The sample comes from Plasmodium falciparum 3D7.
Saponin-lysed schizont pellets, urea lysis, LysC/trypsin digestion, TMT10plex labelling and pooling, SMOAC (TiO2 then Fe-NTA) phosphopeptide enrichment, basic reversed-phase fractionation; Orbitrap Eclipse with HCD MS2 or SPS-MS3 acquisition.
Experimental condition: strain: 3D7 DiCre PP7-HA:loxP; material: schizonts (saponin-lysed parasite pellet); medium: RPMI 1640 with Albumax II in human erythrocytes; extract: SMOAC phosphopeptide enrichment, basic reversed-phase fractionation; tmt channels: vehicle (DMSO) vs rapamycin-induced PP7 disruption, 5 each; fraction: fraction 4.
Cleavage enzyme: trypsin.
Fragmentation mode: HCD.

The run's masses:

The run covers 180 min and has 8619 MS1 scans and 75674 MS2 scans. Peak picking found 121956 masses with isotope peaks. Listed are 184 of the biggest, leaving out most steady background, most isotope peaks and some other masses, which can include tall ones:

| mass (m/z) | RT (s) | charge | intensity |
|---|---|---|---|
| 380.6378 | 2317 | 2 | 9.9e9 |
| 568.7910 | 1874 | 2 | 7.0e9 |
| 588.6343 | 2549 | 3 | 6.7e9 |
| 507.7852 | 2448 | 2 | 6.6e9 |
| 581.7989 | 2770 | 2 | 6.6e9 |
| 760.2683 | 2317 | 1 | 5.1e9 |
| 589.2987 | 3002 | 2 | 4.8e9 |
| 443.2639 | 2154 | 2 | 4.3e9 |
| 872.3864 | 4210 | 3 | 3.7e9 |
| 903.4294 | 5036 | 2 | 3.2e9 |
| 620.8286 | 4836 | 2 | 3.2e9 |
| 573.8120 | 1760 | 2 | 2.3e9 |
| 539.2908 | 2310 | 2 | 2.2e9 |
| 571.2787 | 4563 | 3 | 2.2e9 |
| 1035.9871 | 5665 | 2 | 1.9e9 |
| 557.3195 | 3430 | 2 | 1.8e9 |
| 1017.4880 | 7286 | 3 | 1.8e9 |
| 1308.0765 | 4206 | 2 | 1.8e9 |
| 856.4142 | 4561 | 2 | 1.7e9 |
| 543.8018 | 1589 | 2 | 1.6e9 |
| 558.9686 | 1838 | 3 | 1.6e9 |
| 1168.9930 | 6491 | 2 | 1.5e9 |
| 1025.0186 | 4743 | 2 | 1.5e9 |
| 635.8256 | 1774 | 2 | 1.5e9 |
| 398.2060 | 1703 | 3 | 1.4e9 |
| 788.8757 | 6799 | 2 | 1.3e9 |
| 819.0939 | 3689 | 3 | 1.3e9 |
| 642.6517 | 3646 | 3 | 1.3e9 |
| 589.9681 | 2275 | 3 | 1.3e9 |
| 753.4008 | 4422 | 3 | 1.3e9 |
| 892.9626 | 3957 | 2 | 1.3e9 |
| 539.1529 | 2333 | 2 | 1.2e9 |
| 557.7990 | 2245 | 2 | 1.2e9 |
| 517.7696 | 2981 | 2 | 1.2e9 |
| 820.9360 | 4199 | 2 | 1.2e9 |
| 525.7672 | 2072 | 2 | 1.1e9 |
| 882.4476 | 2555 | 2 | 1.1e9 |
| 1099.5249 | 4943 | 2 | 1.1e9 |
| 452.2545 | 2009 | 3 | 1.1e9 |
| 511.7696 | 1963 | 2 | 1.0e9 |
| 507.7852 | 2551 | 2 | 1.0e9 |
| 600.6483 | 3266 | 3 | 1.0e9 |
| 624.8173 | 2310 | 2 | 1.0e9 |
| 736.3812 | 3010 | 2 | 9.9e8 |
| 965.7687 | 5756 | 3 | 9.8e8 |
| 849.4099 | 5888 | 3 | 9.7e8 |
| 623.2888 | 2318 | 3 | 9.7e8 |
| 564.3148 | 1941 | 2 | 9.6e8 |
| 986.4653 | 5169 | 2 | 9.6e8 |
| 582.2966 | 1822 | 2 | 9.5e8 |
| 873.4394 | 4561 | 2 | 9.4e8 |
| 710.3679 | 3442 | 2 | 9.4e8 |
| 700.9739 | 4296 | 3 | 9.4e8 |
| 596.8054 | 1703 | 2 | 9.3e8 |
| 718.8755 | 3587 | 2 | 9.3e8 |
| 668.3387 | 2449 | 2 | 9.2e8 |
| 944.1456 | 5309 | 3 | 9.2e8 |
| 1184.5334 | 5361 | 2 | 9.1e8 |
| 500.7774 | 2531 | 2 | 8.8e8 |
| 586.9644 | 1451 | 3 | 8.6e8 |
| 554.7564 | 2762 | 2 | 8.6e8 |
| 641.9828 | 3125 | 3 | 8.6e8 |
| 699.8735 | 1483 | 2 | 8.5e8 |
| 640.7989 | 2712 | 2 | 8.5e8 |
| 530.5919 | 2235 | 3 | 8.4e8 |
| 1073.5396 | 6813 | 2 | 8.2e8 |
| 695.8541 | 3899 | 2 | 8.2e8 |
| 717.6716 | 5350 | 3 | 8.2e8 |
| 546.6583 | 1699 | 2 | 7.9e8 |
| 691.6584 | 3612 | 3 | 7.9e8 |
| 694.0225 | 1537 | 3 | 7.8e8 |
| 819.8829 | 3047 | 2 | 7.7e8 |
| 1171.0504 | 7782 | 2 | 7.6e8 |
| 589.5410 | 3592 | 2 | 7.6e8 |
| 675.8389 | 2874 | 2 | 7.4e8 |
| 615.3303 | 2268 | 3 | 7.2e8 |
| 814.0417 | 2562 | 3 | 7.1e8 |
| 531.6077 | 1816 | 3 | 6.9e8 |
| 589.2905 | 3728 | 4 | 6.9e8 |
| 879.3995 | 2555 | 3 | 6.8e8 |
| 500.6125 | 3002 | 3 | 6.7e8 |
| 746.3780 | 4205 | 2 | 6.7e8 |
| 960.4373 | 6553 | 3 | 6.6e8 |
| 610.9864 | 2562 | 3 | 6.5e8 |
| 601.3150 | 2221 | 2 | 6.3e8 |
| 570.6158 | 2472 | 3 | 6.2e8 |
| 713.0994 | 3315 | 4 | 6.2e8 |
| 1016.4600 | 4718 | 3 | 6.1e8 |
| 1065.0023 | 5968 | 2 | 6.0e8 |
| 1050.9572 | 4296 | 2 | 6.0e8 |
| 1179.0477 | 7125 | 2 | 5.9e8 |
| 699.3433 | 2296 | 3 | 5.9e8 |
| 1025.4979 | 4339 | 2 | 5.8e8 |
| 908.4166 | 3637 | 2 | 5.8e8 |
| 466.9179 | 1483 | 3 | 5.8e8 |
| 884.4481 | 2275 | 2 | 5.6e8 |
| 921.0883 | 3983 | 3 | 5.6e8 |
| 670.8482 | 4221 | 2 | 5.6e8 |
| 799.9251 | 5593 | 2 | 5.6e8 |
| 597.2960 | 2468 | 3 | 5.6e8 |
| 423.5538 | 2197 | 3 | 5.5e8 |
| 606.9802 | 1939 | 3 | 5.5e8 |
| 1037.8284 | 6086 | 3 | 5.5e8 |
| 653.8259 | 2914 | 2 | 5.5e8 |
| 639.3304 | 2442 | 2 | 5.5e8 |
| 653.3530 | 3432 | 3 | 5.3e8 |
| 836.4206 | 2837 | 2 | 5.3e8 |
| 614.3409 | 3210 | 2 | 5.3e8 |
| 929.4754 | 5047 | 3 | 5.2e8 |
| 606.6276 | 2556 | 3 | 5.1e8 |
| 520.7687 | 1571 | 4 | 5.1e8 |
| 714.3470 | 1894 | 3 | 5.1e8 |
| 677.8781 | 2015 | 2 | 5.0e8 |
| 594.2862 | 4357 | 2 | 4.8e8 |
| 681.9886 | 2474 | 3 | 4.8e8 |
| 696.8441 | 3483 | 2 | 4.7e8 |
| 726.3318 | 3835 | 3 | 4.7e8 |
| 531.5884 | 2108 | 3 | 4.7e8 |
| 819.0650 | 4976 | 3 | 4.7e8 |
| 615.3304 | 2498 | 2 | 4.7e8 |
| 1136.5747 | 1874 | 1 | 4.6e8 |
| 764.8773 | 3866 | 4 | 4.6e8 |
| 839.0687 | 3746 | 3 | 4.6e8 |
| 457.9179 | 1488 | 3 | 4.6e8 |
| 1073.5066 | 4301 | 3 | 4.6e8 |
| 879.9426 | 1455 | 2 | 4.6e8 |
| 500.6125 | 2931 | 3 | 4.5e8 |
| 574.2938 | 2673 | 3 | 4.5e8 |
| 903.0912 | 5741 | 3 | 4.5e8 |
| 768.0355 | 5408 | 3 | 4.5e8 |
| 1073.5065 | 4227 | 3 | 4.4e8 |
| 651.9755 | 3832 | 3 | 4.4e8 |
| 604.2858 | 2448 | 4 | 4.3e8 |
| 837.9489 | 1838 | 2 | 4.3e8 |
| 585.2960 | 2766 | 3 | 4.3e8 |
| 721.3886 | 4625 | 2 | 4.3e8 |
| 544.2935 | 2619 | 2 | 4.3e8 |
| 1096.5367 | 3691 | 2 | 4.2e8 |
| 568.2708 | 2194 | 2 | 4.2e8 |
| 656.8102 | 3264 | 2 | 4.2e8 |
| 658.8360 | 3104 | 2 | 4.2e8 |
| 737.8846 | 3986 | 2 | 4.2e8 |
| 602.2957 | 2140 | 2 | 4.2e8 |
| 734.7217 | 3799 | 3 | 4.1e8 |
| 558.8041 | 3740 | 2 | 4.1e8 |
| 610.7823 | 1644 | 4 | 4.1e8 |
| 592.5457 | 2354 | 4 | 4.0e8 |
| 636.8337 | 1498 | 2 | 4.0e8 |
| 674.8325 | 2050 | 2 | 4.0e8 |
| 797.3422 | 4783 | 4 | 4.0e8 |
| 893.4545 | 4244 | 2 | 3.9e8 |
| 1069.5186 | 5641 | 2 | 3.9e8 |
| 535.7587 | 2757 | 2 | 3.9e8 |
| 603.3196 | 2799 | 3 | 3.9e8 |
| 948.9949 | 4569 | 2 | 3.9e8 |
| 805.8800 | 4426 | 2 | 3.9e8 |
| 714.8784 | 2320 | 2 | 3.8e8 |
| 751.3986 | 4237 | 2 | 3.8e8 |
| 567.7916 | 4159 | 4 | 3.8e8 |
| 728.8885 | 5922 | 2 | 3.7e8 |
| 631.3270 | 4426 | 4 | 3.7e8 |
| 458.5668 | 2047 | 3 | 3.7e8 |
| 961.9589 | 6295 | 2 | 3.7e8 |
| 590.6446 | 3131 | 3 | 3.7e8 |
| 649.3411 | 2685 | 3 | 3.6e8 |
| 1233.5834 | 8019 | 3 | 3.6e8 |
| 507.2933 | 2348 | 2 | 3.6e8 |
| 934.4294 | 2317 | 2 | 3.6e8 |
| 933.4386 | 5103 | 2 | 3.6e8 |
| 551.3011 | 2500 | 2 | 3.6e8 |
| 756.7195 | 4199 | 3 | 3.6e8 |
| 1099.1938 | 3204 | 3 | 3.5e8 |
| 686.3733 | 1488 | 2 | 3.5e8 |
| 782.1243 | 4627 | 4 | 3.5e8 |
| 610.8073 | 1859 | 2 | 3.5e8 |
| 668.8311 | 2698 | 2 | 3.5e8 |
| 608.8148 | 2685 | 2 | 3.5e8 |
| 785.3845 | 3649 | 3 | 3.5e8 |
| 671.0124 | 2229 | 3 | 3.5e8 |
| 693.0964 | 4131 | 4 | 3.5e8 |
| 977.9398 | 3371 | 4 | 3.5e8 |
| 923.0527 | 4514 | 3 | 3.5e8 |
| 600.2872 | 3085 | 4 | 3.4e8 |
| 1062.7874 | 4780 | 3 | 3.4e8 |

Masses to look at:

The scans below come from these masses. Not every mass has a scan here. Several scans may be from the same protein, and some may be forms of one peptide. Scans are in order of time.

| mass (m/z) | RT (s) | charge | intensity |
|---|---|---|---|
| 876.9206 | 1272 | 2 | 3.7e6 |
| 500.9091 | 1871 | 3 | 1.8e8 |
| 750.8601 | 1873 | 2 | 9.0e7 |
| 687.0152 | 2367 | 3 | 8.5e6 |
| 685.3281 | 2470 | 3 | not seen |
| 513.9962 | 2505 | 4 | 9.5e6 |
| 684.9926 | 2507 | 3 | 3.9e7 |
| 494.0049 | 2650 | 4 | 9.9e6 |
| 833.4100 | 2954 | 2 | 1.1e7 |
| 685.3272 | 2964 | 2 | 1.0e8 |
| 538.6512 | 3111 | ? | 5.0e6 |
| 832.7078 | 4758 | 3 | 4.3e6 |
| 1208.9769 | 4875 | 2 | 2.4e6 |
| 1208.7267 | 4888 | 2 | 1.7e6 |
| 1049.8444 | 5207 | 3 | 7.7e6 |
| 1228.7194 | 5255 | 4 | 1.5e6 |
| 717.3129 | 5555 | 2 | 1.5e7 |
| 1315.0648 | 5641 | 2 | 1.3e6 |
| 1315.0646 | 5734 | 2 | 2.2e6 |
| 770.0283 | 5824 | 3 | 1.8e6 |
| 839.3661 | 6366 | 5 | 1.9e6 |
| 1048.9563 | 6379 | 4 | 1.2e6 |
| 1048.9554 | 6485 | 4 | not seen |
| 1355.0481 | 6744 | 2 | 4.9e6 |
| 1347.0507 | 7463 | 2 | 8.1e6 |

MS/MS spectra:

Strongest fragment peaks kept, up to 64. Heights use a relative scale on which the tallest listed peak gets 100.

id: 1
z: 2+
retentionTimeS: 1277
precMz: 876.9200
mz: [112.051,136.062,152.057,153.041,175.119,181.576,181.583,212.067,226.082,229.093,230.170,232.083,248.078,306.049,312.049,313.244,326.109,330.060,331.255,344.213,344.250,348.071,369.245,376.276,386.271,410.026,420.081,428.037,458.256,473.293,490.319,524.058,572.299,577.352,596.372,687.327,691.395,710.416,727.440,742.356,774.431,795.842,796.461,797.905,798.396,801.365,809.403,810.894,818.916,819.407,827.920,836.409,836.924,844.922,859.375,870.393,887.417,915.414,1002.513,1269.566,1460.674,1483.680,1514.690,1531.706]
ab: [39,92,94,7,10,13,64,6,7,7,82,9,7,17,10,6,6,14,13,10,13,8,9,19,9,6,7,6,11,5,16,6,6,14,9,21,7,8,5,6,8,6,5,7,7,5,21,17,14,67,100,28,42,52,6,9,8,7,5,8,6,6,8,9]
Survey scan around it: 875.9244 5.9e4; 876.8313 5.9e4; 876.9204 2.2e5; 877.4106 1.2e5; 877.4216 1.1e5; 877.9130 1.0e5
Matches:
#1 [TMT6plex]-NNNDNNM[Oxidation]NSNK[TMT6plex] (probable, 90%)
What each peak is:
* 230.170 = tag ion
* 344.213 = b1
* 376.276 = y1
* 458.256 = b2
* 473.293 = y2-17
* 490.319 = y2
* 572.299 = b3
* 577.352 = y3
* 687.327 = b4
* 691.395 = y4
* 774.431 = y5-64
* 801.365 = b5
* 844.922 = prec-64^2+
* 887.417 = a6
* 915.414 = b6
* 1002.513 = y7-64

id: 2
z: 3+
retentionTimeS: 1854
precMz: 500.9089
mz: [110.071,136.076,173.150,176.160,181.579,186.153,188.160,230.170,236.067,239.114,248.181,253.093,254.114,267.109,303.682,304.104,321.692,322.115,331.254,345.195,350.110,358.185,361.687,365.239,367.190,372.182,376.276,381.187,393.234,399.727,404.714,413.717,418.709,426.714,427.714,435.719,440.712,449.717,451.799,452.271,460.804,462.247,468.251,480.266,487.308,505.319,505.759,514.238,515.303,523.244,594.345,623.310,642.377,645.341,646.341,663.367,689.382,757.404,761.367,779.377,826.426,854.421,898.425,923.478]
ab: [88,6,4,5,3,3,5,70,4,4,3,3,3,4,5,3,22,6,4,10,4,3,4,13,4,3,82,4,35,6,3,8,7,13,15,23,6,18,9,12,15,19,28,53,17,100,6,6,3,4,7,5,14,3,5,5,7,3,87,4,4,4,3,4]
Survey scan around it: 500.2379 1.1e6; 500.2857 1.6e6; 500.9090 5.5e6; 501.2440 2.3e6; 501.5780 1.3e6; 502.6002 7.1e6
Matches:
#1 [TMT6plex]-YSPS[Phospho]DHEK[TMT6plex] (confident, 98%)
What each peak is:
* 110.071 = imm H
* 136.076 = imm Y
* 230.170 = tag ion
* 239.114 = int HE-28
* 253.093 = int DH
* 267.109 = int HE
* 321.692 = y3^2+
* 365.239 = a1
* 376.276 = y1
* 393.234 = b1
* 413.717 = y5-98^2+
* 449.717 = b6-98^2+
* 452.271 = a2
* 468.251 = prec-98^3+
* 480.266 = b2
* 487.308 = y2-18
* 505.319 = y2
* 505.759 = y7-98^2+
* 514.238 = b7-98^2+
* 642.377 = y3
* 646.341 = b4-98
* 757.404 = y4
* 761.367 = b5-98
* 826.426 = y5-98
* 898.425 = b6-98
* 923.478 = y6-98

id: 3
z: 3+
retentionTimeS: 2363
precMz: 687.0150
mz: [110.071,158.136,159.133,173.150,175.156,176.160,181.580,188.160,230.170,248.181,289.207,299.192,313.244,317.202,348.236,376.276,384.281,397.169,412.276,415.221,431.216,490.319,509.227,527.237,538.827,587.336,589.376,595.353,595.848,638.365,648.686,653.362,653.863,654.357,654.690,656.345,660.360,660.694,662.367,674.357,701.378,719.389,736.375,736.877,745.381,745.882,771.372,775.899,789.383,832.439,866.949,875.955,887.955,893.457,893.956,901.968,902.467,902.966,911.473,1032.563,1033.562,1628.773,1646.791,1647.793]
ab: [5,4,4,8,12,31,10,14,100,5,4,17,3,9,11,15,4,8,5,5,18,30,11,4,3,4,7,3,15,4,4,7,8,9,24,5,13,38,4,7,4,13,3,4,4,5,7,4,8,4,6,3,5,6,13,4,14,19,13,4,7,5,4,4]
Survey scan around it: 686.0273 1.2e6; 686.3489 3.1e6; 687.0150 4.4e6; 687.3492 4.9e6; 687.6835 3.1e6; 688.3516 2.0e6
Matches:
#1 [TMT6plex]-S[Phospho]IEDDNK[TMT6plex]GGDNK[TMT6plex] (confident, 99%)
What each peak is:
* 230.170 = tag ion
* 376.276 = y1
* 397.169 = b1
* 412.276 = b2-98
* 490.319 = y2
* 538.827 = y6^2+
* 587.336 = y3-18
* 595.848 = y7^2+
* 653.362 = y8^2+
* 653.863 = y8^2+ isotope
* 654.357 = prec-98^3+
* 656.345 = b4-98
* 662.367 = y4
* 701.378 = y5-18
* 719.389 = y5
* 736.375 = b10-98^2+
* 736.877 = b10-98^2+ isotope
* 771.372 = b5-98

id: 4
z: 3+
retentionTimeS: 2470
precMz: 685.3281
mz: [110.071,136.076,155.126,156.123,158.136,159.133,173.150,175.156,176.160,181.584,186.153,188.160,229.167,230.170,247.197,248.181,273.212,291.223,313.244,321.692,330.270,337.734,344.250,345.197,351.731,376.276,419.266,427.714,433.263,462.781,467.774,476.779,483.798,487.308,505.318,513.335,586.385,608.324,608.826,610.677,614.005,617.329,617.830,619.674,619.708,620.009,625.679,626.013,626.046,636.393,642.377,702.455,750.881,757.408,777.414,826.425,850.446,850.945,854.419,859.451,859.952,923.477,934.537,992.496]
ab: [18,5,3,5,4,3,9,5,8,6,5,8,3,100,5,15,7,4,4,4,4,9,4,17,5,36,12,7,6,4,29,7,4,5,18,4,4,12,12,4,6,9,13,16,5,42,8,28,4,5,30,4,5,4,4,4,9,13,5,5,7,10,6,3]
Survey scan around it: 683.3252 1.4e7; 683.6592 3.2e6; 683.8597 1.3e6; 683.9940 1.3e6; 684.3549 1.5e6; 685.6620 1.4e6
Matches:
#1 [TMT6plex]-DK[TMT6plex]YS[Phospho]PS[Phospho]DHEK[TMT6plex] via the M+1 peak (likely, 70%)
What each peak is:
* 110.071 = imm H
* 136.076 = imm Y
* 230.170 = tag ion
* 321.692 = y3^2+
* 345.197 = b1
* 351.731 = b2^2+
* 376.276 = y1
* 433.263 = b3^2+
* 467.774 = b4-98^2+
* 487.308 = y2-18
* 505.318 = y2
* 642.377 = y3
* 702.455 = b2
* 757.408 = y4
* 826.425 = y5-98
* 923.477 = y6-98
* 934.537 = b4-98

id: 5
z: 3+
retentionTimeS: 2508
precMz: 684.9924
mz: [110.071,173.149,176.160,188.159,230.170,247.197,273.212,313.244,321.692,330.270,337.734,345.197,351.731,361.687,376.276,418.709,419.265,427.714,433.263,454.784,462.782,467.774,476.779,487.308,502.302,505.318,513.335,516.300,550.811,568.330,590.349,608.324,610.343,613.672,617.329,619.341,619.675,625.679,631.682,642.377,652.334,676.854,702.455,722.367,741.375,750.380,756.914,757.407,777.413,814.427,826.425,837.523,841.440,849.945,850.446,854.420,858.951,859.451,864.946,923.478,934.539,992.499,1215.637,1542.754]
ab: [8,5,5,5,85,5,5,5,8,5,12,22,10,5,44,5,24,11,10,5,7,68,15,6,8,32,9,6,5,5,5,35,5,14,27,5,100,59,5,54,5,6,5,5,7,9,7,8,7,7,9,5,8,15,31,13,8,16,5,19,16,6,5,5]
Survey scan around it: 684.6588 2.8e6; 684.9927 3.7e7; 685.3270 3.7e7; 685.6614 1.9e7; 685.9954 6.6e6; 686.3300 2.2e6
Against scan 2, the neutral mass is about 552.25 Da heavier. Recurring here: that scan's y1, y2, y3, y3^2+ and y4.
Matches:
#1 [TMT6plex]-DK[TMT6plex]YS[Phospho]PS[Phospho]DHEK[TMT6plex] (confident, 99%)
What each peak is:
* 110.071 = imm H
* 230.170 = tag ion
* 321.692 = y3^2+
* 345.197 = b1
* 351.731 = b2^2+
* 376.276 = y1
* 433.263 = b3^2+
* 467.774 = b4-98^2+
* 487.308 = y2-18
* 505.318 = y2
* 516.300 = b5-98^2+
* 642.377 = y3
* 652.334 = prec-98^3+
* 702.455 = b2
* 757.407 = y4
* 826.425 = y5-98
* 837.523 = a3
* 923.478 = y6-98
* 934.539 = b4-98

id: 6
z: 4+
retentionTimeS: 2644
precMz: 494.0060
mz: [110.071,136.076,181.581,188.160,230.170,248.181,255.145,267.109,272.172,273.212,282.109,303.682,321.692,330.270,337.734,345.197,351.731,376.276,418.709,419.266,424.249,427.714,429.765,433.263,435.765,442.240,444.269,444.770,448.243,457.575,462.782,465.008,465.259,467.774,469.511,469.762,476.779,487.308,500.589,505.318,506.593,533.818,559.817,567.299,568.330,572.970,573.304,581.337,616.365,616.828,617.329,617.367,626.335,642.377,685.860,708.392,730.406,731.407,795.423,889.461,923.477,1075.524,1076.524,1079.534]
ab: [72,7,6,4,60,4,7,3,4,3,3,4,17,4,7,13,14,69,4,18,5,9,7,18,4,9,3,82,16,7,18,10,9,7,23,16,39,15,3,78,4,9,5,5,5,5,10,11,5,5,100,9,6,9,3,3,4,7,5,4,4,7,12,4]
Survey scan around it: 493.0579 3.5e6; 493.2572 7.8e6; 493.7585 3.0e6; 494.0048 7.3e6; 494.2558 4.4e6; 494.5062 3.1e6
Relative to scan 5, the neutral mass is about 79.96 Da lighter. Shared peaks include scan 5's b1, b2^2+, b3^2+, y1, y2, y3 and y3^2+.
Matches:
#1 [TMT6plex]-DK[TMT6plex]YS[Phospho]PSDHEK[TMT6plex] (likely, 70%)
#2 [TMT6plex]-DK[TMT6plex]YSPS[Phospho]DHEK[TMT6plex] (unlikely, 30%)
Localization is not certain.
What each peak is, assuming the first:
* 110.071 = imm H
* 136.076 = imm Y
* 230.170 = tag ion
* 267.109 = int HE
* 321.692 = y3^2+
* 345.197 = b1
* 351.731 = b2^2+
* 376.276 = y1
* 433.263 = b3^2+
* 467.774 = b4-98^2+
* 469.511 = prec-98^4+
* 469.762 = prec-98^4+ isotope
* 487.308 = y2-18
* 505.318 = y2
* 559.817 = b6-98^2+
* 617.329 = b7-98^2+
* 642.377 = y3
* 685.860 = b8-98^2+
* 923.477 = y6-18

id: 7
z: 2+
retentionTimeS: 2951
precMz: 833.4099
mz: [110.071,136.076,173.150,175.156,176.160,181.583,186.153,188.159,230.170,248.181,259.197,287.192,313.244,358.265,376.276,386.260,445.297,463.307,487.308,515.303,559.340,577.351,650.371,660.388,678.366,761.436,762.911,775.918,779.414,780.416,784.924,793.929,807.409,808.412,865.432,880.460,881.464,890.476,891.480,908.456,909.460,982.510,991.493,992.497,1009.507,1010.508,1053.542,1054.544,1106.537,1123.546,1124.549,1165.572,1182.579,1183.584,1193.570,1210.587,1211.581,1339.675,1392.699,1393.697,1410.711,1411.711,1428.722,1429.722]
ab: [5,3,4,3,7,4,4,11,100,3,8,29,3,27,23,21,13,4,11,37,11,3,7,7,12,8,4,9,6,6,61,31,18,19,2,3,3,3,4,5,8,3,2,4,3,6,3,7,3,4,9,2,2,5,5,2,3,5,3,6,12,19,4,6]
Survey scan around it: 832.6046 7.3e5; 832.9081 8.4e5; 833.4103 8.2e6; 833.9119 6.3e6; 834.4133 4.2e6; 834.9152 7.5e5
Matches:
#1 [TMT6plex]-GVEYETTNS[Phospho]K[TMT6plex] (probable, 95%)
What each peak is:
* 136.076 = imm Y
* 230.170 = tag ion
* 259.197 = a1
* 287.192 = b1
* 358.265 = a2
* 376.276 = y1
* 386.260 = b2
* 445.297 = y2-98
* 487.308 = a3
* 515.303 = b3
* 559.340 = y3-98
* 650.371 = a4
* 660.388 = y4-98
* 678.366 = b4
* 761.436 = y5-98
* 779.414 = a5
* 807.409 = b5
* 880.460 = a6
* 881.464 = a6 isotope
* 890.476 = y6-98
* 908.456 = b6
* 991.493 = b7-18
* 1009.507 = b7
* 1053.542 = y7-98
* 1123.546 = b8
* 1182.579 = y8-98

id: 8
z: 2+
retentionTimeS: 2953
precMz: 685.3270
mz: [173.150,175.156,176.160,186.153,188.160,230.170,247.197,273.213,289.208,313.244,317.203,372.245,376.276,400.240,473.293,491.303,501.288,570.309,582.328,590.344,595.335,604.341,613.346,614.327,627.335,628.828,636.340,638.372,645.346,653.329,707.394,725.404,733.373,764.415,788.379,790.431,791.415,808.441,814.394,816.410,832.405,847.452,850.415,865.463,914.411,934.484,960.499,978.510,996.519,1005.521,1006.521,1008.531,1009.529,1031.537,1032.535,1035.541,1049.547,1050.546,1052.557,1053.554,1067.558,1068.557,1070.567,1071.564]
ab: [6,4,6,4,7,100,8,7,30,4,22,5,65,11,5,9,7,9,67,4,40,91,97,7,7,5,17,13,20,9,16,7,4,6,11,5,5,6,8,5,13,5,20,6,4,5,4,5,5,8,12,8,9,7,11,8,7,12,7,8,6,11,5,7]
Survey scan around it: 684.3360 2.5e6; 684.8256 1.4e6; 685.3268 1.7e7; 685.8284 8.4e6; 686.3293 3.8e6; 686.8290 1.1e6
Matches:
#1 [TMT6plex]-SM[Oxidation]TS[Phospho]FDK[TMT6plex] (possible, 50%)
#2 [TMT6plex]-SM[Oxidation]T[Phospho]SFDK[TMT6plex] (possible, 45%)
Localization is not certain.
What each peak is, assuming the first:
* 230.170 = tag ion
* 289.208 = a1
* 317.203 = b1
* 376.276 = y1
* 400.240 = b2-64
* 473.293 = y2-18
* 491.303 = y2
* 501.288 = b3-64
* 636.340 = prec-98^2+
* 638.372 = y3
* 653.329 = prec-64^2+
* 707.394 = y4-98
* 808.441 = y5-98

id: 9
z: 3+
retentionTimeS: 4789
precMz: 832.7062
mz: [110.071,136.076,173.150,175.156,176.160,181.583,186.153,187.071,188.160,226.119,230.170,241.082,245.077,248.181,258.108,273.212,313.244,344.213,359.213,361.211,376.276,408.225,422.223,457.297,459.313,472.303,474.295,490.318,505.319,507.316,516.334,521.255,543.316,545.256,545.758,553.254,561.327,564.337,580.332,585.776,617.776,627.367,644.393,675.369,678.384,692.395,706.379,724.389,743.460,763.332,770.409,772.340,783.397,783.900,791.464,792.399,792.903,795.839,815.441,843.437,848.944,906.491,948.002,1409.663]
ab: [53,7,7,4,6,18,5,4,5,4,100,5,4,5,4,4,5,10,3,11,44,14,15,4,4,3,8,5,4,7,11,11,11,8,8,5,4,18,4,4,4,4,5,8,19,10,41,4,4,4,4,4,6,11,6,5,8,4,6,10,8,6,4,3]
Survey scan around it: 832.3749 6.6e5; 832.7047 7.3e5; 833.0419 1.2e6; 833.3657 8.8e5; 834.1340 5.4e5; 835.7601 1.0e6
Matches:
#1 [TMT6plex]-MLS[Phospho]YHM[Oxidation]DEQEDVQGMK[TMT6plex] via the M+1 peak (confident, 98%)
What each peak is:
* 110.071 = imm H
* 136.076 = imm Y
* 230.170 = tag ion
* 245.077 = int DE
* 258.108 = int EQ
* 361.211 = b1
* 376.276 = y1
* 422.223 = b5-98^2+
* 474.295 = b2
* 507.316 = y2
* 543.316 = b3-98
* 553.254 = b7-98^2+
* 564.337 = y3
* 617.776 = b8-98^2+
* 675.369 = y4-17
* 692.395 = y4
* 706.379 = b4-98
* 791.464 = y5
* 843.437 = b5-98
* 906.491 = y6

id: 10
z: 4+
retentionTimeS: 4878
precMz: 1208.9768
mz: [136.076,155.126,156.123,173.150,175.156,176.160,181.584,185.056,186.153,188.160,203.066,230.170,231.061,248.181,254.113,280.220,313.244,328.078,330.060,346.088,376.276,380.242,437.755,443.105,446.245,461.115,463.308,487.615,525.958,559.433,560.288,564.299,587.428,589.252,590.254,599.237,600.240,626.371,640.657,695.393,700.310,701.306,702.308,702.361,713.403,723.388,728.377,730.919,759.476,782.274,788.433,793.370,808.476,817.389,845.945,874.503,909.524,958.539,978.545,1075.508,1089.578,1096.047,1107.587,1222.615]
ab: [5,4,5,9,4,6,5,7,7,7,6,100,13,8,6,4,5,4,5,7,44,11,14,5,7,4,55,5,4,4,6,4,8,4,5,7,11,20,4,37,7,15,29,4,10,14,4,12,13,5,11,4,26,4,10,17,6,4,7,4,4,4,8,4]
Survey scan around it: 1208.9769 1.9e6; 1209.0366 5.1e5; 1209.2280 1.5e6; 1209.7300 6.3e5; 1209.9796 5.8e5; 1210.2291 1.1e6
Matches:
#1 [TMT6plex]-K[TMT6plex]GDDNK[TMT6plex]DDDNDDDDDDDDNDDDDDDES[Phospho]TIS[Phospho]YSK[TMT6plex] via the M+1 peak (probable, 85%)
What each peak is:
* 136.076 = imm Y
* 203.066 = int DD-28
* 230.170 = tag ion
* 231.061 = int DD
* 346.088 = int DDD
* 376.276 = y1
* 380.242 = b3^2+
* 437.755 = b4^2+
* 461.115 = int DDDD
* 463.308 = y2
* 487.615 = b7^3+
* 525.958 = b8^3+
* 559.433 = a1
* 564.299 = b9^3+
* 587.428 = b1
* 626.371 = y3
* 640.657 = b11^3+
* 695.393 = y4-98
* 702.361 = int DDNK[TMT6plex]
* 730.919 = b7^2+
* 759.476 = b3
* 788.433 = b8^2+
* 793.370 = y4
* 808.476 = y5-98
* 845.945 = b9^2+
* 874.503 = b4
* 909.524 = y6-98
* 1075.508 = b13^2+

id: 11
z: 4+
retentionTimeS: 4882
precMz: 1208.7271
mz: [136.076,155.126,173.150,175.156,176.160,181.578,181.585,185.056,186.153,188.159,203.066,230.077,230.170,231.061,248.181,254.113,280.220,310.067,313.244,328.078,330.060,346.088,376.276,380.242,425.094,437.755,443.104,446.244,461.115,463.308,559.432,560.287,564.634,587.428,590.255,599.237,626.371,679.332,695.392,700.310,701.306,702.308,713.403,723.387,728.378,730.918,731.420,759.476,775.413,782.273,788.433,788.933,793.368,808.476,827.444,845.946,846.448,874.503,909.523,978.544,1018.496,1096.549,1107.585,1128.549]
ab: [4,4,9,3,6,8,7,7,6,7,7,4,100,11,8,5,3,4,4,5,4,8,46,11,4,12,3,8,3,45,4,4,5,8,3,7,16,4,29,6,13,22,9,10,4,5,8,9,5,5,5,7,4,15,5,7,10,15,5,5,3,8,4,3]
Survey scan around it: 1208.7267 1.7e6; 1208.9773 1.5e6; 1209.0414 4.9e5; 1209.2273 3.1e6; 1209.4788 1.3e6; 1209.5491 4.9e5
Matches:
#1 [TMT6plex]-K[TMT6plex]GDDNK[TMT6plex]DDDNDDDDDDDDNDDDDDDES[Phospho]TIS[Phospho]YSK[TMT6plex] (probable, 85%)
What each peak is:
* 136.076 = imm Y
* 230.170 = tag ion
* 346.088 = int DDD
* 376.276 = y1
* 380.242 = b3^2+
* 437.755 = b4^2+
* 461.115 = int DDDD
* 463.308 = y2
* 559.432 = a1
* 587.428 = b1
* 626.371 = y3
* 695.392 = y4-98
* 730.918 = b7^2+
* 731.420 = b7^2+ isotope
* 759.476 = b3
* 788.433 = b8^2+
* 788.933 = b8^2+ isotope
* 793.368 = y4
* 808.476 = y5-98
* 845.946 = b9^2+
* 846.448 = b9^2+ isotope
* 874.503 = b4
* 909.523 = y6-98

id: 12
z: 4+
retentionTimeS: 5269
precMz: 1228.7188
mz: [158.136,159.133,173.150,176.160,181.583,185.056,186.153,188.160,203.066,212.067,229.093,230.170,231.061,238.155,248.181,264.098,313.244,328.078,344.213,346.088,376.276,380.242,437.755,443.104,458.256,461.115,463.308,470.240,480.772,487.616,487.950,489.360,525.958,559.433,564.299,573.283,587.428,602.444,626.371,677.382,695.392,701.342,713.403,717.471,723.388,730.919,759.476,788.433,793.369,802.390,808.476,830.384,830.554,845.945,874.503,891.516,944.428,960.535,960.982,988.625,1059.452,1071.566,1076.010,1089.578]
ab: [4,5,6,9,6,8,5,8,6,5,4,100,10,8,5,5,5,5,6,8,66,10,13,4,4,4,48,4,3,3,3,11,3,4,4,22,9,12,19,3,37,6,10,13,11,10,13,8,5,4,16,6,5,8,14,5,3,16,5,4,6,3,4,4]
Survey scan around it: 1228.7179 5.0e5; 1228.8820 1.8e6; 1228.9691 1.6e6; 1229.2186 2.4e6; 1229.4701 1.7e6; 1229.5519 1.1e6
Relative to scan 11, the neutral mass is about 79.97 Da heavier. Shared peaks include that scan's b4^2+, b7^2+, b8^2+, b9^2+, y1, y2, y3 and y4.
Matches:
#1 [TMT6plex]-K[TMT6plex]GDDNK[TMT6plex]DDDNDDDDDDDDNDDDDDDES[Phospho]T[Phospho]IS[Phospho]YSK[TMT6plex] (likely, 70%)
What each peak is:
* 203.066 = int DD-28
* 230.170 = tag ion
* 231.061 = int DD
* 346.088 = int DDD
* 376.276 = y1
* 380.242 = b3^2+
* 437.755 = b4^2+
* 461.115 = int DDDD
* 463.308 = y2
* 487.616 = b7^3+
* 487.950 = b7^3+ isotope
* 525.958 = b8^3+
* 559.433 = a1
* 564.299 = b9^3+
* 587.428 = b1
* 626.371 = y3
* 695.392 = y4-98
* 730.919 = b7^2+
* 759.476 = b3
* 788.433 = b8^2+
* 793.369 = y4
* 808.476 = y5-98
* 845.945 = b9^2+
* 874.503 = b4

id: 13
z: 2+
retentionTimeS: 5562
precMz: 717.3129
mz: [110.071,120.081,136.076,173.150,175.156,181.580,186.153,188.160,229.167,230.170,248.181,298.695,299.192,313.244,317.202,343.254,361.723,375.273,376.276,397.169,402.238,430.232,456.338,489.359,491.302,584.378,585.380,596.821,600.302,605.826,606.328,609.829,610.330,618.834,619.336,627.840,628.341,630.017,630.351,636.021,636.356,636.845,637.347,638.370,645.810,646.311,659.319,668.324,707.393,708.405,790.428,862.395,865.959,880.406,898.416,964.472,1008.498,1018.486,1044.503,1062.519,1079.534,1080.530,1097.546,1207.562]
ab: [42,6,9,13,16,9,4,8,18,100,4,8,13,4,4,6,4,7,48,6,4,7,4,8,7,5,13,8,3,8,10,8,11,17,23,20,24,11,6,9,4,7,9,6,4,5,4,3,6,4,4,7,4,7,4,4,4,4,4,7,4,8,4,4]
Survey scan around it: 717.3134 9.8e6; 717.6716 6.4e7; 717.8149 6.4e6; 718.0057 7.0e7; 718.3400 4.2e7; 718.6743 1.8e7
Matches:
#1 [TMT6plex]-S[Phospho]MTS[Phospho]FDK[TMT6plex] (likely, 75%)
#2 [TMT6plex]-S[Phospho]MT[Phospho]SFDK[TMT6plex] (unlikely, 10%)
Localization is not certain.
What each peak is, assuming the first:
* 120.081 = imm F
* 230.170 = tag ion
* 376.276 = y1
* 397.169 = b1
* 430.232 = b2-98
* 491.302 = y2
* 638.370 = y3
* 668.324 = prec-98^2+
* 707.393 = y4-98

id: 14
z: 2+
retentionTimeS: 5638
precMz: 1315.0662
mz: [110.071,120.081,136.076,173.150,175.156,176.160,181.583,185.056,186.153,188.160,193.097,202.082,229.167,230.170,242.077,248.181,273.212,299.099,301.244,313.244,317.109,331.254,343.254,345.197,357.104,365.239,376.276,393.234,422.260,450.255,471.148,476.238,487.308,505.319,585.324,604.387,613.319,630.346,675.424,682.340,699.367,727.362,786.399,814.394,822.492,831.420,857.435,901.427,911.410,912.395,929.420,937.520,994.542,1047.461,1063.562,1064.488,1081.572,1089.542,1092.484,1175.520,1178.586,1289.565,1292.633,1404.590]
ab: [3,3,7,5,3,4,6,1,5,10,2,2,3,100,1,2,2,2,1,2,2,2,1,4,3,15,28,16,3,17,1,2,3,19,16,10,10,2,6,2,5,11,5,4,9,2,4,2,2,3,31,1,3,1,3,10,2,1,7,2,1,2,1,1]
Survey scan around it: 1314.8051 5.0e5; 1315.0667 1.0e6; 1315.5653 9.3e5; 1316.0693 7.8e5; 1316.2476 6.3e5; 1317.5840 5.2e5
Matches:
#1 [TMT6plex]-YGYNSDYM[Oxidation]NDS[Phospho]GDFAVEK[TMT6plex] (confident, 99%)
What each peak is:
* 120.081 = imm F
* 136.076 = imm Y
* 202.082 = int NS
* 230.170 = tag ion
* 299.099 = int NSD-18
* 317.109 = int NSD
* 365.239 = a1
* 376.276 = y1
* 393.234 = b1
* 422.260 = a2
* 450.255 = b2
* 487.308 = y2-18
* 505.319 = y2
* 585.324 = a3
* 604.387 = y3
* 613.319 = b3
* 675.424 = y4
* 699.367 = a4
* 727.362 = b4
* 786.399 = a5
* 814.394 = b5
* 822.492 = y5
* 901.427 = a6
* 911.410 = b6-18
* 912.395 = b6-17
* 929.420 = b6
* 937.520 = y6
* 994.542 = y7
* 1063.562 = y8-98
* 1064.488 = a7
* 1092.484 = b7
* 1175.520 = b8-64
* 1178.586 = y9-98
* 1289.565 = b9-64
* 1292.633 = y10-98
* 1404.590 = b10-64

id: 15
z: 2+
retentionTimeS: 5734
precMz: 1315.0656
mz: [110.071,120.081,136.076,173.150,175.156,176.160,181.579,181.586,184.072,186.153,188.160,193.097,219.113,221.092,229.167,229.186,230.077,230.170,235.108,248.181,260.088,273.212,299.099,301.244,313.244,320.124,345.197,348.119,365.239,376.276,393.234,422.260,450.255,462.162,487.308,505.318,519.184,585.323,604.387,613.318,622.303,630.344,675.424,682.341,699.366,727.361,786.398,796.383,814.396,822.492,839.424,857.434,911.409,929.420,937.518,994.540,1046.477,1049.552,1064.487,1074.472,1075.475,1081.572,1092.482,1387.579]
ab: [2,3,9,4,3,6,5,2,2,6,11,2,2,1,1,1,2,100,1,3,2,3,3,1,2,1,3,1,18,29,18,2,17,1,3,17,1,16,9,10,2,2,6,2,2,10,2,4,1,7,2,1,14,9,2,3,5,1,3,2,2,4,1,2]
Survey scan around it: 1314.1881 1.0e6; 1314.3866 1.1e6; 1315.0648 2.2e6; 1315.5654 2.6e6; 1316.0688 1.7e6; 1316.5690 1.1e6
Same precursor as scan 14, but 2 min later. Recurring here: that scan's b7, y1, y2, y3, y4, y5, y6 and y7.
Matches:
#1 [TMT6plex]-YGYNSDYM[Oxidation]NDS[Phospho]GDFAVEK[TMT6plex] (likely, 75%)
#2 [TMT6plex]-YGYNSDY[Phospho]M[Oxidation]NDSGDFAVEK[TMT6plex] (unlikely, 15%)
Localization is not certain.
What each peak is, assuming the first:
* 120.081 = imm F
* 136.076 = imm Y
* 193.097 = int GY-28
* 219.113 = int FA
* 221.092 = int GY
* 230.077 = int ND
* 230.170 = tag ion
* 320.124 = int GDF
* 365.239 = a1
* 376.276 = y1
* 393.234 = b1
* 422.260 = a2
* 450.255 = b2
* 487.308 = y2-18
* 505.318 = y2
* 585.323 = a3
* 604.387 = y3
* 613.318 = b3
* 675.424 = y4
* 699.366 = a4
* 727.361 = b4
* 786.398 = a5
* 796.383 = b5-18
* 814.396 = b5
* 822.492 = y5
* 911.409 = b6-18
* 929.420 = b6
* 937.518 = y6
* 994.540 = y7
* 1064.487 = a7
* 1074.472 = b7-18
* 1075.475 = b7-18 isotope
* 1092.482 = b7

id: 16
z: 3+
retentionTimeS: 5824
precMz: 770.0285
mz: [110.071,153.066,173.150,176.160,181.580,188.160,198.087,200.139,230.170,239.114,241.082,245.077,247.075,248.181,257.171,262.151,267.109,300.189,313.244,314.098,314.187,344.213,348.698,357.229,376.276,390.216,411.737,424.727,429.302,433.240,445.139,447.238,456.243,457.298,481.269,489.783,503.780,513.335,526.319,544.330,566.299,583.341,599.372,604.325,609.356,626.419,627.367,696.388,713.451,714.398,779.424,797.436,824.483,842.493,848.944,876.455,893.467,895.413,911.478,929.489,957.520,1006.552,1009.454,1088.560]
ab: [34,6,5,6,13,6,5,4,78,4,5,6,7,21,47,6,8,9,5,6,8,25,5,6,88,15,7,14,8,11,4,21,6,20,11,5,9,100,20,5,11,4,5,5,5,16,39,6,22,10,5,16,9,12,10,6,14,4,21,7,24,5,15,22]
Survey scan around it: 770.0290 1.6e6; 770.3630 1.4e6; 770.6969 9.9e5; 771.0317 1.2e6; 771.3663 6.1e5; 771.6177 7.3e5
Matches:
#1 [TMT6plex]-NLST[Phospho]ST[Phospho]NIMDESIHK[TMT6plex] (possible, 60%)
#2 [TMT6plex]-NLS[Phospho]TST[Phospho]NIMDESIHK[TMT6plex] (unlikely, 15%)
#3 [TMT6plex]-NLSTS[Phospho]T[Phospho]NIMDESIHK[TMT6plex] (unlikely, 15%)
#4 [TMT6plex]-NLST[Phospho]S[Phospho]TNIMDESIHK[TMT6plex] (unlikely, 5%)
Localization is not certain.
What each peak is, assuming the first:
* 110.071 = imm H
* 230.170 = tag ion
* 245.077 = int DE
* 247.075 = int MD
* 257.171 = y2^2+
* 344.213 = b1
* 357.229 = y4^2+
* 376.276 = y1
* 429.302 = a2
* 457.298 = b2
* 513.335 = y2
* 526.319 = b3-18
* 544.330 = b3
* 626.419 = y3
* 627.367 = b4-98
* 713.451 = y4
* 714.398 = b5-98
* 824.483 = y5-18
* 842.493 = y5
* 895.413 = b6-98
* 957.520 = y6
* 1009.454 = b7-98
* 1088.560 = y7

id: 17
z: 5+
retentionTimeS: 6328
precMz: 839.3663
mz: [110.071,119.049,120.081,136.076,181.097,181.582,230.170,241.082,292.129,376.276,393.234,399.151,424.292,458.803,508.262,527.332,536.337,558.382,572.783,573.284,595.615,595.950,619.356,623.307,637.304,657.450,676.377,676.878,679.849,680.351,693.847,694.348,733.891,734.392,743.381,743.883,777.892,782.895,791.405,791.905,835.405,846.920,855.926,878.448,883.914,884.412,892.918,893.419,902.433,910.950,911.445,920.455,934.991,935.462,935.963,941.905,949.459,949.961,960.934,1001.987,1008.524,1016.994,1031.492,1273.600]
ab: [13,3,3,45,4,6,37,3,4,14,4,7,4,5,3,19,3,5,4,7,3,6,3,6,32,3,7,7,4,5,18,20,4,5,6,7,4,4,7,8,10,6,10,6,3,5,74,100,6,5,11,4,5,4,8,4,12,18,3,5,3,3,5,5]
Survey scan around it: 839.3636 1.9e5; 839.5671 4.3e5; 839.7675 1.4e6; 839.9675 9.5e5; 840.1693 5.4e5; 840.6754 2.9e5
Matches: none found

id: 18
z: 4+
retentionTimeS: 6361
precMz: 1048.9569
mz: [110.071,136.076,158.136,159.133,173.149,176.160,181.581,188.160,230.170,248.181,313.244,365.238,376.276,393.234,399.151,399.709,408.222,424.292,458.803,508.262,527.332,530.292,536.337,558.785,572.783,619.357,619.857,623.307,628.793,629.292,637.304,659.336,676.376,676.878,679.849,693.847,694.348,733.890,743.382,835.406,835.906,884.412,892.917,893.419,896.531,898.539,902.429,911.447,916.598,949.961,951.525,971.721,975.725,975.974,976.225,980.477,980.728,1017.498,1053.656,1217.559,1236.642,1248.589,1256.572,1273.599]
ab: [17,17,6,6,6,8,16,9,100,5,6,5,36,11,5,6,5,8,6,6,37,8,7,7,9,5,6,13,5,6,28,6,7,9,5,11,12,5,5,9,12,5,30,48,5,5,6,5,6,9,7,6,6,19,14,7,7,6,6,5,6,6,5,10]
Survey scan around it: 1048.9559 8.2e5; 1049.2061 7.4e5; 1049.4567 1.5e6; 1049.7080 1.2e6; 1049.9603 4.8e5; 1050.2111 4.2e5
Matches:
#1 [TMT6plex]-YHERAEEEIVS[Phospho]DDLYQEDDNS[Phospho]DHS[Phospho]NK[TMT6plex]K[TMT6plex] (possible, 60%)
#2 [TMT6plex]-YHERAEEEIVS[Phospho]DDLY[Phospho]QEDDNSDHS[Phospho]NK[TMT6plex]K[TMT6plex] (unlikely, 35%)
Localization is not certain.
What each peak is, assuming the first:
* 110.071 = imm H
* 136.076 = imm Y
* 230.170 = tag ion
* 365.238 = a1
* 376.276 = y1
* 393.234 = b1
* 399.709 = b4-17^2+
* 408.222 = b4^2+
* 424.292 = y3^2+
* 458.803 = y4-98^2+
* 508.262 = b6^2+
* 527.332 = y5-98^2+
* 530.292 = b2
* 572.783 = b7^2+
* 628.793 = b8-17^2+
* 629.292 = b8-17^2+ isotope
* 637.304 = b8^2+
* 659.336 = b3
* 693.847 = b9^2+
* 694.348 = b9^2+ isotope
* 743.382 = b10^2+
* 835.406 = b12-98^2+
* 835.906 = b12-98^2+ isotope
* 892.917 = b13-98^2+
* 893.419 = b13-98^2+ isotope
* 916.598 = y4-98
* 1053.656 = y5-98
* 1256.572 = b8-17
* 1273.599 = b8

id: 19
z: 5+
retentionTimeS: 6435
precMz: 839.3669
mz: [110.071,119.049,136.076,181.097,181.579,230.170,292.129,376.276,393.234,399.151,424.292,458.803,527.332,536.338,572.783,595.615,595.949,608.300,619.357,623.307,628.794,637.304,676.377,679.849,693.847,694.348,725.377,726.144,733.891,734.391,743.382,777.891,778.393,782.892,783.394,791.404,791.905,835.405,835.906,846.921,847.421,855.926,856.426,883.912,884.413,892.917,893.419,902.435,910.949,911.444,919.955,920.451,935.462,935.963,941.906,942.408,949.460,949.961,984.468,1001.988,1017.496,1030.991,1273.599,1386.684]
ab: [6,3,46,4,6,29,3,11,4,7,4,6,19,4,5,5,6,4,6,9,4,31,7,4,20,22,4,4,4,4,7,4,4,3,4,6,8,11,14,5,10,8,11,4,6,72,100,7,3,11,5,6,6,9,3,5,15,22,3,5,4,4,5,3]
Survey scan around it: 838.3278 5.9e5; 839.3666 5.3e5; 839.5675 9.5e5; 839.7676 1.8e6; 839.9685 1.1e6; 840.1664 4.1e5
Matches: no reliable match

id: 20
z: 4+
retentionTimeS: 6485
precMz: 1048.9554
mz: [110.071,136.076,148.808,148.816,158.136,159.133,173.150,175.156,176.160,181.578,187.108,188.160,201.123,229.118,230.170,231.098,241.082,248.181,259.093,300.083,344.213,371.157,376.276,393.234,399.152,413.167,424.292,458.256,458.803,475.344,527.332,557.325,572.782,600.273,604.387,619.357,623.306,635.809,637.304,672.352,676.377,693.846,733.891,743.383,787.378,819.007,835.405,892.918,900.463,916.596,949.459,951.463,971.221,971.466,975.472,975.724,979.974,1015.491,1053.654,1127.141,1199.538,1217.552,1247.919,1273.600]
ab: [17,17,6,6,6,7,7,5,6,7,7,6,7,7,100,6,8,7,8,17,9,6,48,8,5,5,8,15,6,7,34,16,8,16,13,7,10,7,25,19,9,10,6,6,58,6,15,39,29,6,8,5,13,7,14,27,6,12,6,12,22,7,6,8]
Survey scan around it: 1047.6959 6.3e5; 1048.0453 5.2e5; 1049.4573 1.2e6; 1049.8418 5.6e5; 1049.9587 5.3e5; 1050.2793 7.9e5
Matches:
#1 [TMT6plex]-YHERAEEEIVS[Phospho]DDLYQEDDNS[Phospho]DHS[Phospho]NK[TMT6plex]K[TMT6plex] (possible, 55%)
#2 [TMT6plex]-YHERAEEEIVS[Phospho]DDLY[Phospho]QEDDNSDHS[Phospho]NK[TMT6plex]K[TMT6plex] (unlikely, 30%)
Localization is not certain.
What each peak is, assuming the first:
* 110.071 = imm H
* 136.076 = imm Y
* 230.170 = tag ion
* 376.276 = y1
* 393.234 = b1
* 424.292 = y3^2+
* 458.803 = y4-98^2+
* 527.332 = y5-98^2+
* 572.782 = b7^2+
* 637.304 = b8^2+
* 693.846 = b9^2+
* 743.383 = b10^2+
* 835.405 = b12-98^2+
* 892.918 = b13-98^2+
* 916.596 = y4-98
* 949.459 = b14-98^2+
* 1053.654 = y5-98
* 1273.600 = b8

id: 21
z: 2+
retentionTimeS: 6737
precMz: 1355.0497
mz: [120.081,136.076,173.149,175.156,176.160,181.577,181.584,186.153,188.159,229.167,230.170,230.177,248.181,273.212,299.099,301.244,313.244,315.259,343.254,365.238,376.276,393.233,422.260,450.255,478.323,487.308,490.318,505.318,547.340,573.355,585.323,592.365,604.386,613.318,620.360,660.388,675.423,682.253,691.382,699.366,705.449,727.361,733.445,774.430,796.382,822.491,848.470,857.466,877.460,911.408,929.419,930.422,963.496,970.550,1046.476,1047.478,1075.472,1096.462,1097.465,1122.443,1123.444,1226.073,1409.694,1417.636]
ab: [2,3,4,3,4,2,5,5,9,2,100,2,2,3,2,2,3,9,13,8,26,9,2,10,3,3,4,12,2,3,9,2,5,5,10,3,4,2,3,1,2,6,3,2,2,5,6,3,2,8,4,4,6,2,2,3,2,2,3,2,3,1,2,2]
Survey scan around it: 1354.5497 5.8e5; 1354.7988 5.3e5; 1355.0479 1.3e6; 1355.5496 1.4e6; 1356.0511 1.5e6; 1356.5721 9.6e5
Relative to scan 14, this peptide measures about 79.97 Da heavier. The peaks in common include that scan's b3, b4, b6, y1, y2, y3, y4 and y5.
Matches:
#1 [TMT6plex]-YGYNSDY[Phospho]M[Oxidation]NDS[Phospho]GDFAVEK[TMT6plex] (likely, 75%)
#2 [TMT6plex]-YGYNS[Phospho]DYM[Oxidation]NDS[Phospho]GDFAVEK[TMT6plex] (unlikely, 15%)
#3 [TMT6plex]-YGYNS[Phospho]DY[Phospho]M[Oxidation]NDSGDFAVEK[TMT6plex] (unlikely, 5%)
Localization is not certain.
What each peak is, assuming the first:
* 120.081 = imm F
* 136.076 = imm Y
* 230.170 = tag ion
* 365.238 = a1
* 376.276 = y1
* 393.233 = b1
* 422.260 = a2
* 450.255 = b2
* 487.308 = y2-18
* 505.318 = y2
* 585.323 = a3
* 604.386 = y3
* 613.318 = b3
* 675.423 = y4
* 699.366 = a4
* 727.361 = b4
* 796.382 = b5-18
* 822.491 = y5
* 911.408 = b6-18
* 929.419 = b6
* 930.422 = b6 isotope

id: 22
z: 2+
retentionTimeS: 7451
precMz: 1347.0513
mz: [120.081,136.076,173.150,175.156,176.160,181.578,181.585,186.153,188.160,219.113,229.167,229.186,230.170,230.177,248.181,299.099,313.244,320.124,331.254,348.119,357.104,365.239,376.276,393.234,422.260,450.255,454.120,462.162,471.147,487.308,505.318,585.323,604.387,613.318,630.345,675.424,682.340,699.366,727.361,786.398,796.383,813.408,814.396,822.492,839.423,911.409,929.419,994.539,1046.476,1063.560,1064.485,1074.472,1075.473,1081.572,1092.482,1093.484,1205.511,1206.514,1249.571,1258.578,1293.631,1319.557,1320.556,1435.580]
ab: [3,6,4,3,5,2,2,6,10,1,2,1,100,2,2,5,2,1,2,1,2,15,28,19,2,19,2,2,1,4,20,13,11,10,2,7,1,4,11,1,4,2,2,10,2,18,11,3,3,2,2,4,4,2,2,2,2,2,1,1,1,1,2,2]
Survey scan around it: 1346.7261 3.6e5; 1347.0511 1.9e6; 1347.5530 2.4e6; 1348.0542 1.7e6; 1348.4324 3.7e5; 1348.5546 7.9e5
Relative to scan 14, the neutral mass is about 63.97 Da heavier. The peaks in common include scan 14's b3, b4, y1, y2, y3, y4, y5 and y7.
Matches:
#1 [TMT6plex]-YGYNS[Phospho]DYMNDS[Phospho]GDFAVEK[TMT6plex] (probable, 95%)
What each peak is:
* 120.081 = imm F
* 136.076 = imm Y
* 219.113 = int FA
* 230.170 = tag ion
* 320.124 = int GDF
* 365.239 = a1
* 376.276 = y1
* 393.234 = b1
* 422.260 = a2
* 450.255 = b2
* 487.308 = y2-18
* 505.318 = y2
* 585.323 = a3
* 604.387 = y3
* 613.318 = b3
* 675.424 = y4
* 699.366 = a4
* 727.361 = b4
* 796.383 = b5-98
* 822.492 = y5
* 911.409 = b6-98
* 994.539 = y7
* 1063.560 = y8-98
* 1074.472 = b7-98
* 1075.473 = b7-98 isotope
* 1205.511 = b8-98
* 1206.514 = b8-98 isotope
* 1319.557 = b9-98

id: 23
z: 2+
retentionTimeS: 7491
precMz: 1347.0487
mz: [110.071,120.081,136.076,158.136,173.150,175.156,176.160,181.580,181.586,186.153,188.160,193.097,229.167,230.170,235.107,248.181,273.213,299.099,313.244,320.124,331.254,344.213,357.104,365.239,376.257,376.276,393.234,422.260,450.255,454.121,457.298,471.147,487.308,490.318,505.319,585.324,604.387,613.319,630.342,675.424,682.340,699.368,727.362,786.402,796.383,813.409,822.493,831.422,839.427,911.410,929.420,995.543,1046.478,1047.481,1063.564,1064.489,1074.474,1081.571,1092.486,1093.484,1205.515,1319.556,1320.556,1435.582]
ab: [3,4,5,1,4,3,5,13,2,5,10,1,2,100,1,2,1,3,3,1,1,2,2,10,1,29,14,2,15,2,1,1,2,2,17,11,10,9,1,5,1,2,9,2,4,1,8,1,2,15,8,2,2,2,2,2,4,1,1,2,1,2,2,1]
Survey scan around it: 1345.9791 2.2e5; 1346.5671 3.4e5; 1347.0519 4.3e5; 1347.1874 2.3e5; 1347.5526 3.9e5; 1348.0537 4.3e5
Same precursor as scan 22. Recurring here: that scan's b2, b3, b4, y1, y2, y3, y4 and y5.
Matches:
#1 [TMT6plex]-YGYNS[Phospho]DYMNDS[Phospho]GDFAVEK[TMT6plex] (confident, 99%)
What each peak is:
* 120.081 = imm F
* 136.076 = imm Y
* 230.170 = tag ion
* 320.124 = int GDF
* 365.239 = a1
* 376.276 = y1
* 393.234 = b1
* 422.260 = a2
* 450.255 = b2
* 487.308 = y2-18
* 505.319 = y2
* 585.324 = a3
* 604.387 = y3
* 613.319 = b3
* 675.424 = y4
* 699.368 = a4
* 727.362 = b4
* 796.383 = b5-98
* 822.493 = y5
* 911.410 = b6-98
* 1063.564 = y8-98
* 1074.474 = b7-98
* 1205.515 = b8-98
* 1319.556 = b9-98
* 1320.556 = b9-98 isotope

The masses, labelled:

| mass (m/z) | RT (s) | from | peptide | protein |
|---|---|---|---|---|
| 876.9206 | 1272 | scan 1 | [TMT6plex]-NNNDNNM[Oxidation]NSNK[TMT6plex] | Ubiquitin carboxyl-terminal hydrolase 1, putative (Q8I296) |
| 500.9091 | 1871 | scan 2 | [TMT6plex]-YSPS[Phospho]DHEK[TMT6plex] | Ubiquitin carboxyl-terminal hydrolase 1, putative (Q8I296) |
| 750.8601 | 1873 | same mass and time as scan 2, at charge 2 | [TMT6plex]-YSPS[Phospho]DHEK[TMT6plex] | Ubiquitin carboxyl-terminal hydrolase 1, putative (Q8I296) |
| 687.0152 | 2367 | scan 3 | [TMT6plex]-S[Phospho]IEDDNK[TMT6plex]GGDNK[TMT6plex] | Ubiquitin carboxyl-terminal hydrolase 1, putative (Q8I296) |
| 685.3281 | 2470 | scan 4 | [TMT6plex]-DK[TMT6plex]YS[Phospho]PS[Phospho]DHEK[TMT6plex] via the M+1 peak (uncertain) | Ubiquitin carboxyl-terminal hydrolase 1, putative (Q8I296), if the peptide is right |
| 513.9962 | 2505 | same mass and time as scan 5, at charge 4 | [TMT6plex]-DK[TMT6plex]YS[Phospho]PS[Phospho]DHEK[TMT6plex] | Ubiquitin carboxyl-terminal hydrolase 1, putative (Q8I296) |
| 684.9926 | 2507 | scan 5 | [TMT6plex]-DK[TMT6plex]YS[Phospho]PS[Phospho]DHEK[TMT6plex] | Ubiquitin carboxyl-terminal hydrolase 1, putative (Q8I296) |
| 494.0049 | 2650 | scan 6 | [TMT6plex]-DK[TMT6plex]YS[Phospho]PSDHEK[TMT6plex] (site uncertain) | Ubiquitin carboxyl-terminal hydrolase 1, putative (Q8I296) |
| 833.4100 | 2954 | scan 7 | [TMT6plex]-GVEYETTNS[Phospho]K[TMT6plex] | Ubiquitin carboxyl-terminal hydrolase 1, putative (Q8I296) |
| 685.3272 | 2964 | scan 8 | [TMT6plex]-SM[Oxidation]TS[Phospho]FDK[TMT6plex] (site uncertain) | Ubiquitin carboxyl-terminal hydrolase 1, putative (Q8I296) |
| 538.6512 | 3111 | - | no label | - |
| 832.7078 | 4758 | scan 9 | [TMT6plex]-MLS[Phospho]YHM[Oxidation]DEQEDVQGMK[TMT6plex] via the M+1 peak | Ubiquitin carboxyl-terminal hydrolase 1, putative (Q8I296) |
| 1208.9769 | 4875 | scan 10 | [TMT6plex]-K[TMT6plex]GDDNK[TMT6plex]DDDNDDDDDDDDNDDDDDDES[Phospho]TIS[Phospho]YSK[TMT6plex] via the M+1 peak | Ubiquitin carboxyl-terminal hydrolase 1, putative (Q8I296) |
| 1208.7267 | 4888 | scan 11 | [TMT6plex]-K[TMT6plex]GDDNK[TMT6plex]DDDNDDDDDDDDNDDDDDDES[Phospho]TIS[Phospho]YSK[TMT6plex] | Ubiquitin carboxyl-terminal hydrolase 1, putative (Q8I296) |
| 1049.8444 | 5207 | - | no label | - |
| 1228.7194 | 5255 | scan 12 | [TMT6plex]-K[TMT6plex]GDDNK[TMT6plex]DDDNDDDDDDDDNDDDDDDES[Phospho]T[Phospho]IS[Phospho]YSK[TMT6plex] (uncertain) | Ubiquitin carboxyl-terminal hydrolase 1, putative (Q8I296), if the peptide is right |
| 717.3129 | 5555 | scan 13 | [TMT6plex]-S[Phospho]MTS[Phospho]FDK[TMT6plex] (site uncertain) | Ubiquitin carboxyl-terminal hydrolase 1, putative (Q8I296) |
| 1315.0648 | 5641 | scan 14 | [TMT6plex]-YGYNSDYM[Oxidation]NDS[Phospho]GDFAVEK[TMT6plex] | Ubiquitin carboxyl-terminal hydrolase 1, putative (Q8I296) |
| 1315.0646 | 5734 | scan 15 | [TMT6plex]-YGYNSDYM[Oxidation]NDS[Phospho]GDFAVEK[TMT6plex] (site uncertain) | Ubiquitin carboxyl-terminal hydrolase 1, putative (Q8I296) |
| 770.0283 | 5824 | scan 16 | [TMT6plex]-NLST[Phospho]ST[Phospho]NIMDESIHK[TMT6plex] (site uncertain) | Ubiquitin carboxyl-terminal hydrolase 1, putative (Q8I296) |
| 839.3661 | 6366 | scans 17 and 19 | no label | - |
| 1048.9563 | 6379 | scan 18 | [TMT6plex]-YHERAEEEIVS[Phospho]DDLYQEDDNS[Phospho]DHS[Phospho]NK[TMT6plex]K[TMT6plex] (site uncertain) | Ubiquitin carboxyl-terminal hydrolase 1, putative (Q8I296) |
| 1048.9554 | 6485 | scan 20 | [TMT6plex]-YHERAEEEIVS[Phospho]DDLYQEDDNS[Phospho]DHS[Phospho]NK[TMT6plex]K[TMT6plex] (site uncertain) | Ubiquitin carboxyl-terminal hydrolase 1, putative (Q8I296) |
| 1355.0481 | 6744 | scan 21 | [TMT6plex]-YGYNSDY[Phospho]M[Oxidation]NDS[Phospho]GDFAVEK[TMT6plex] (site uncertain) | Ubiquitin carboxyl-terminal hydrolase 1, putative (Q8I296) |
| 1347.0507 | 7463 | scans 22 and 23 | [TMT6plex]-YGYNS[Phospho]DYMNDS[Phospho]GDFAVEK[TMT6plex] | Ubiquitin carboxyl-terminal hydrolase 1, putative (Q8I296) |

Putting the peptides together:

- Scans 1, 2, 3, 5, 6, 7, 8, 9, 10, 11, 13, 14, 15, 16, 18, 20, 21, 22 and 23: 11 peptides of Ubiquitin carboxyl-terminal hydrolase 1, putative (PF3D7_0104300, Q8I296). These scans cover residues 728-755, 780-812, 881-906, 1009-1018, 1100-1109, 1202-1228, 1235-1241 and 1270-1287 of its 3499 residues. Scans 4 and 12 may belong here too.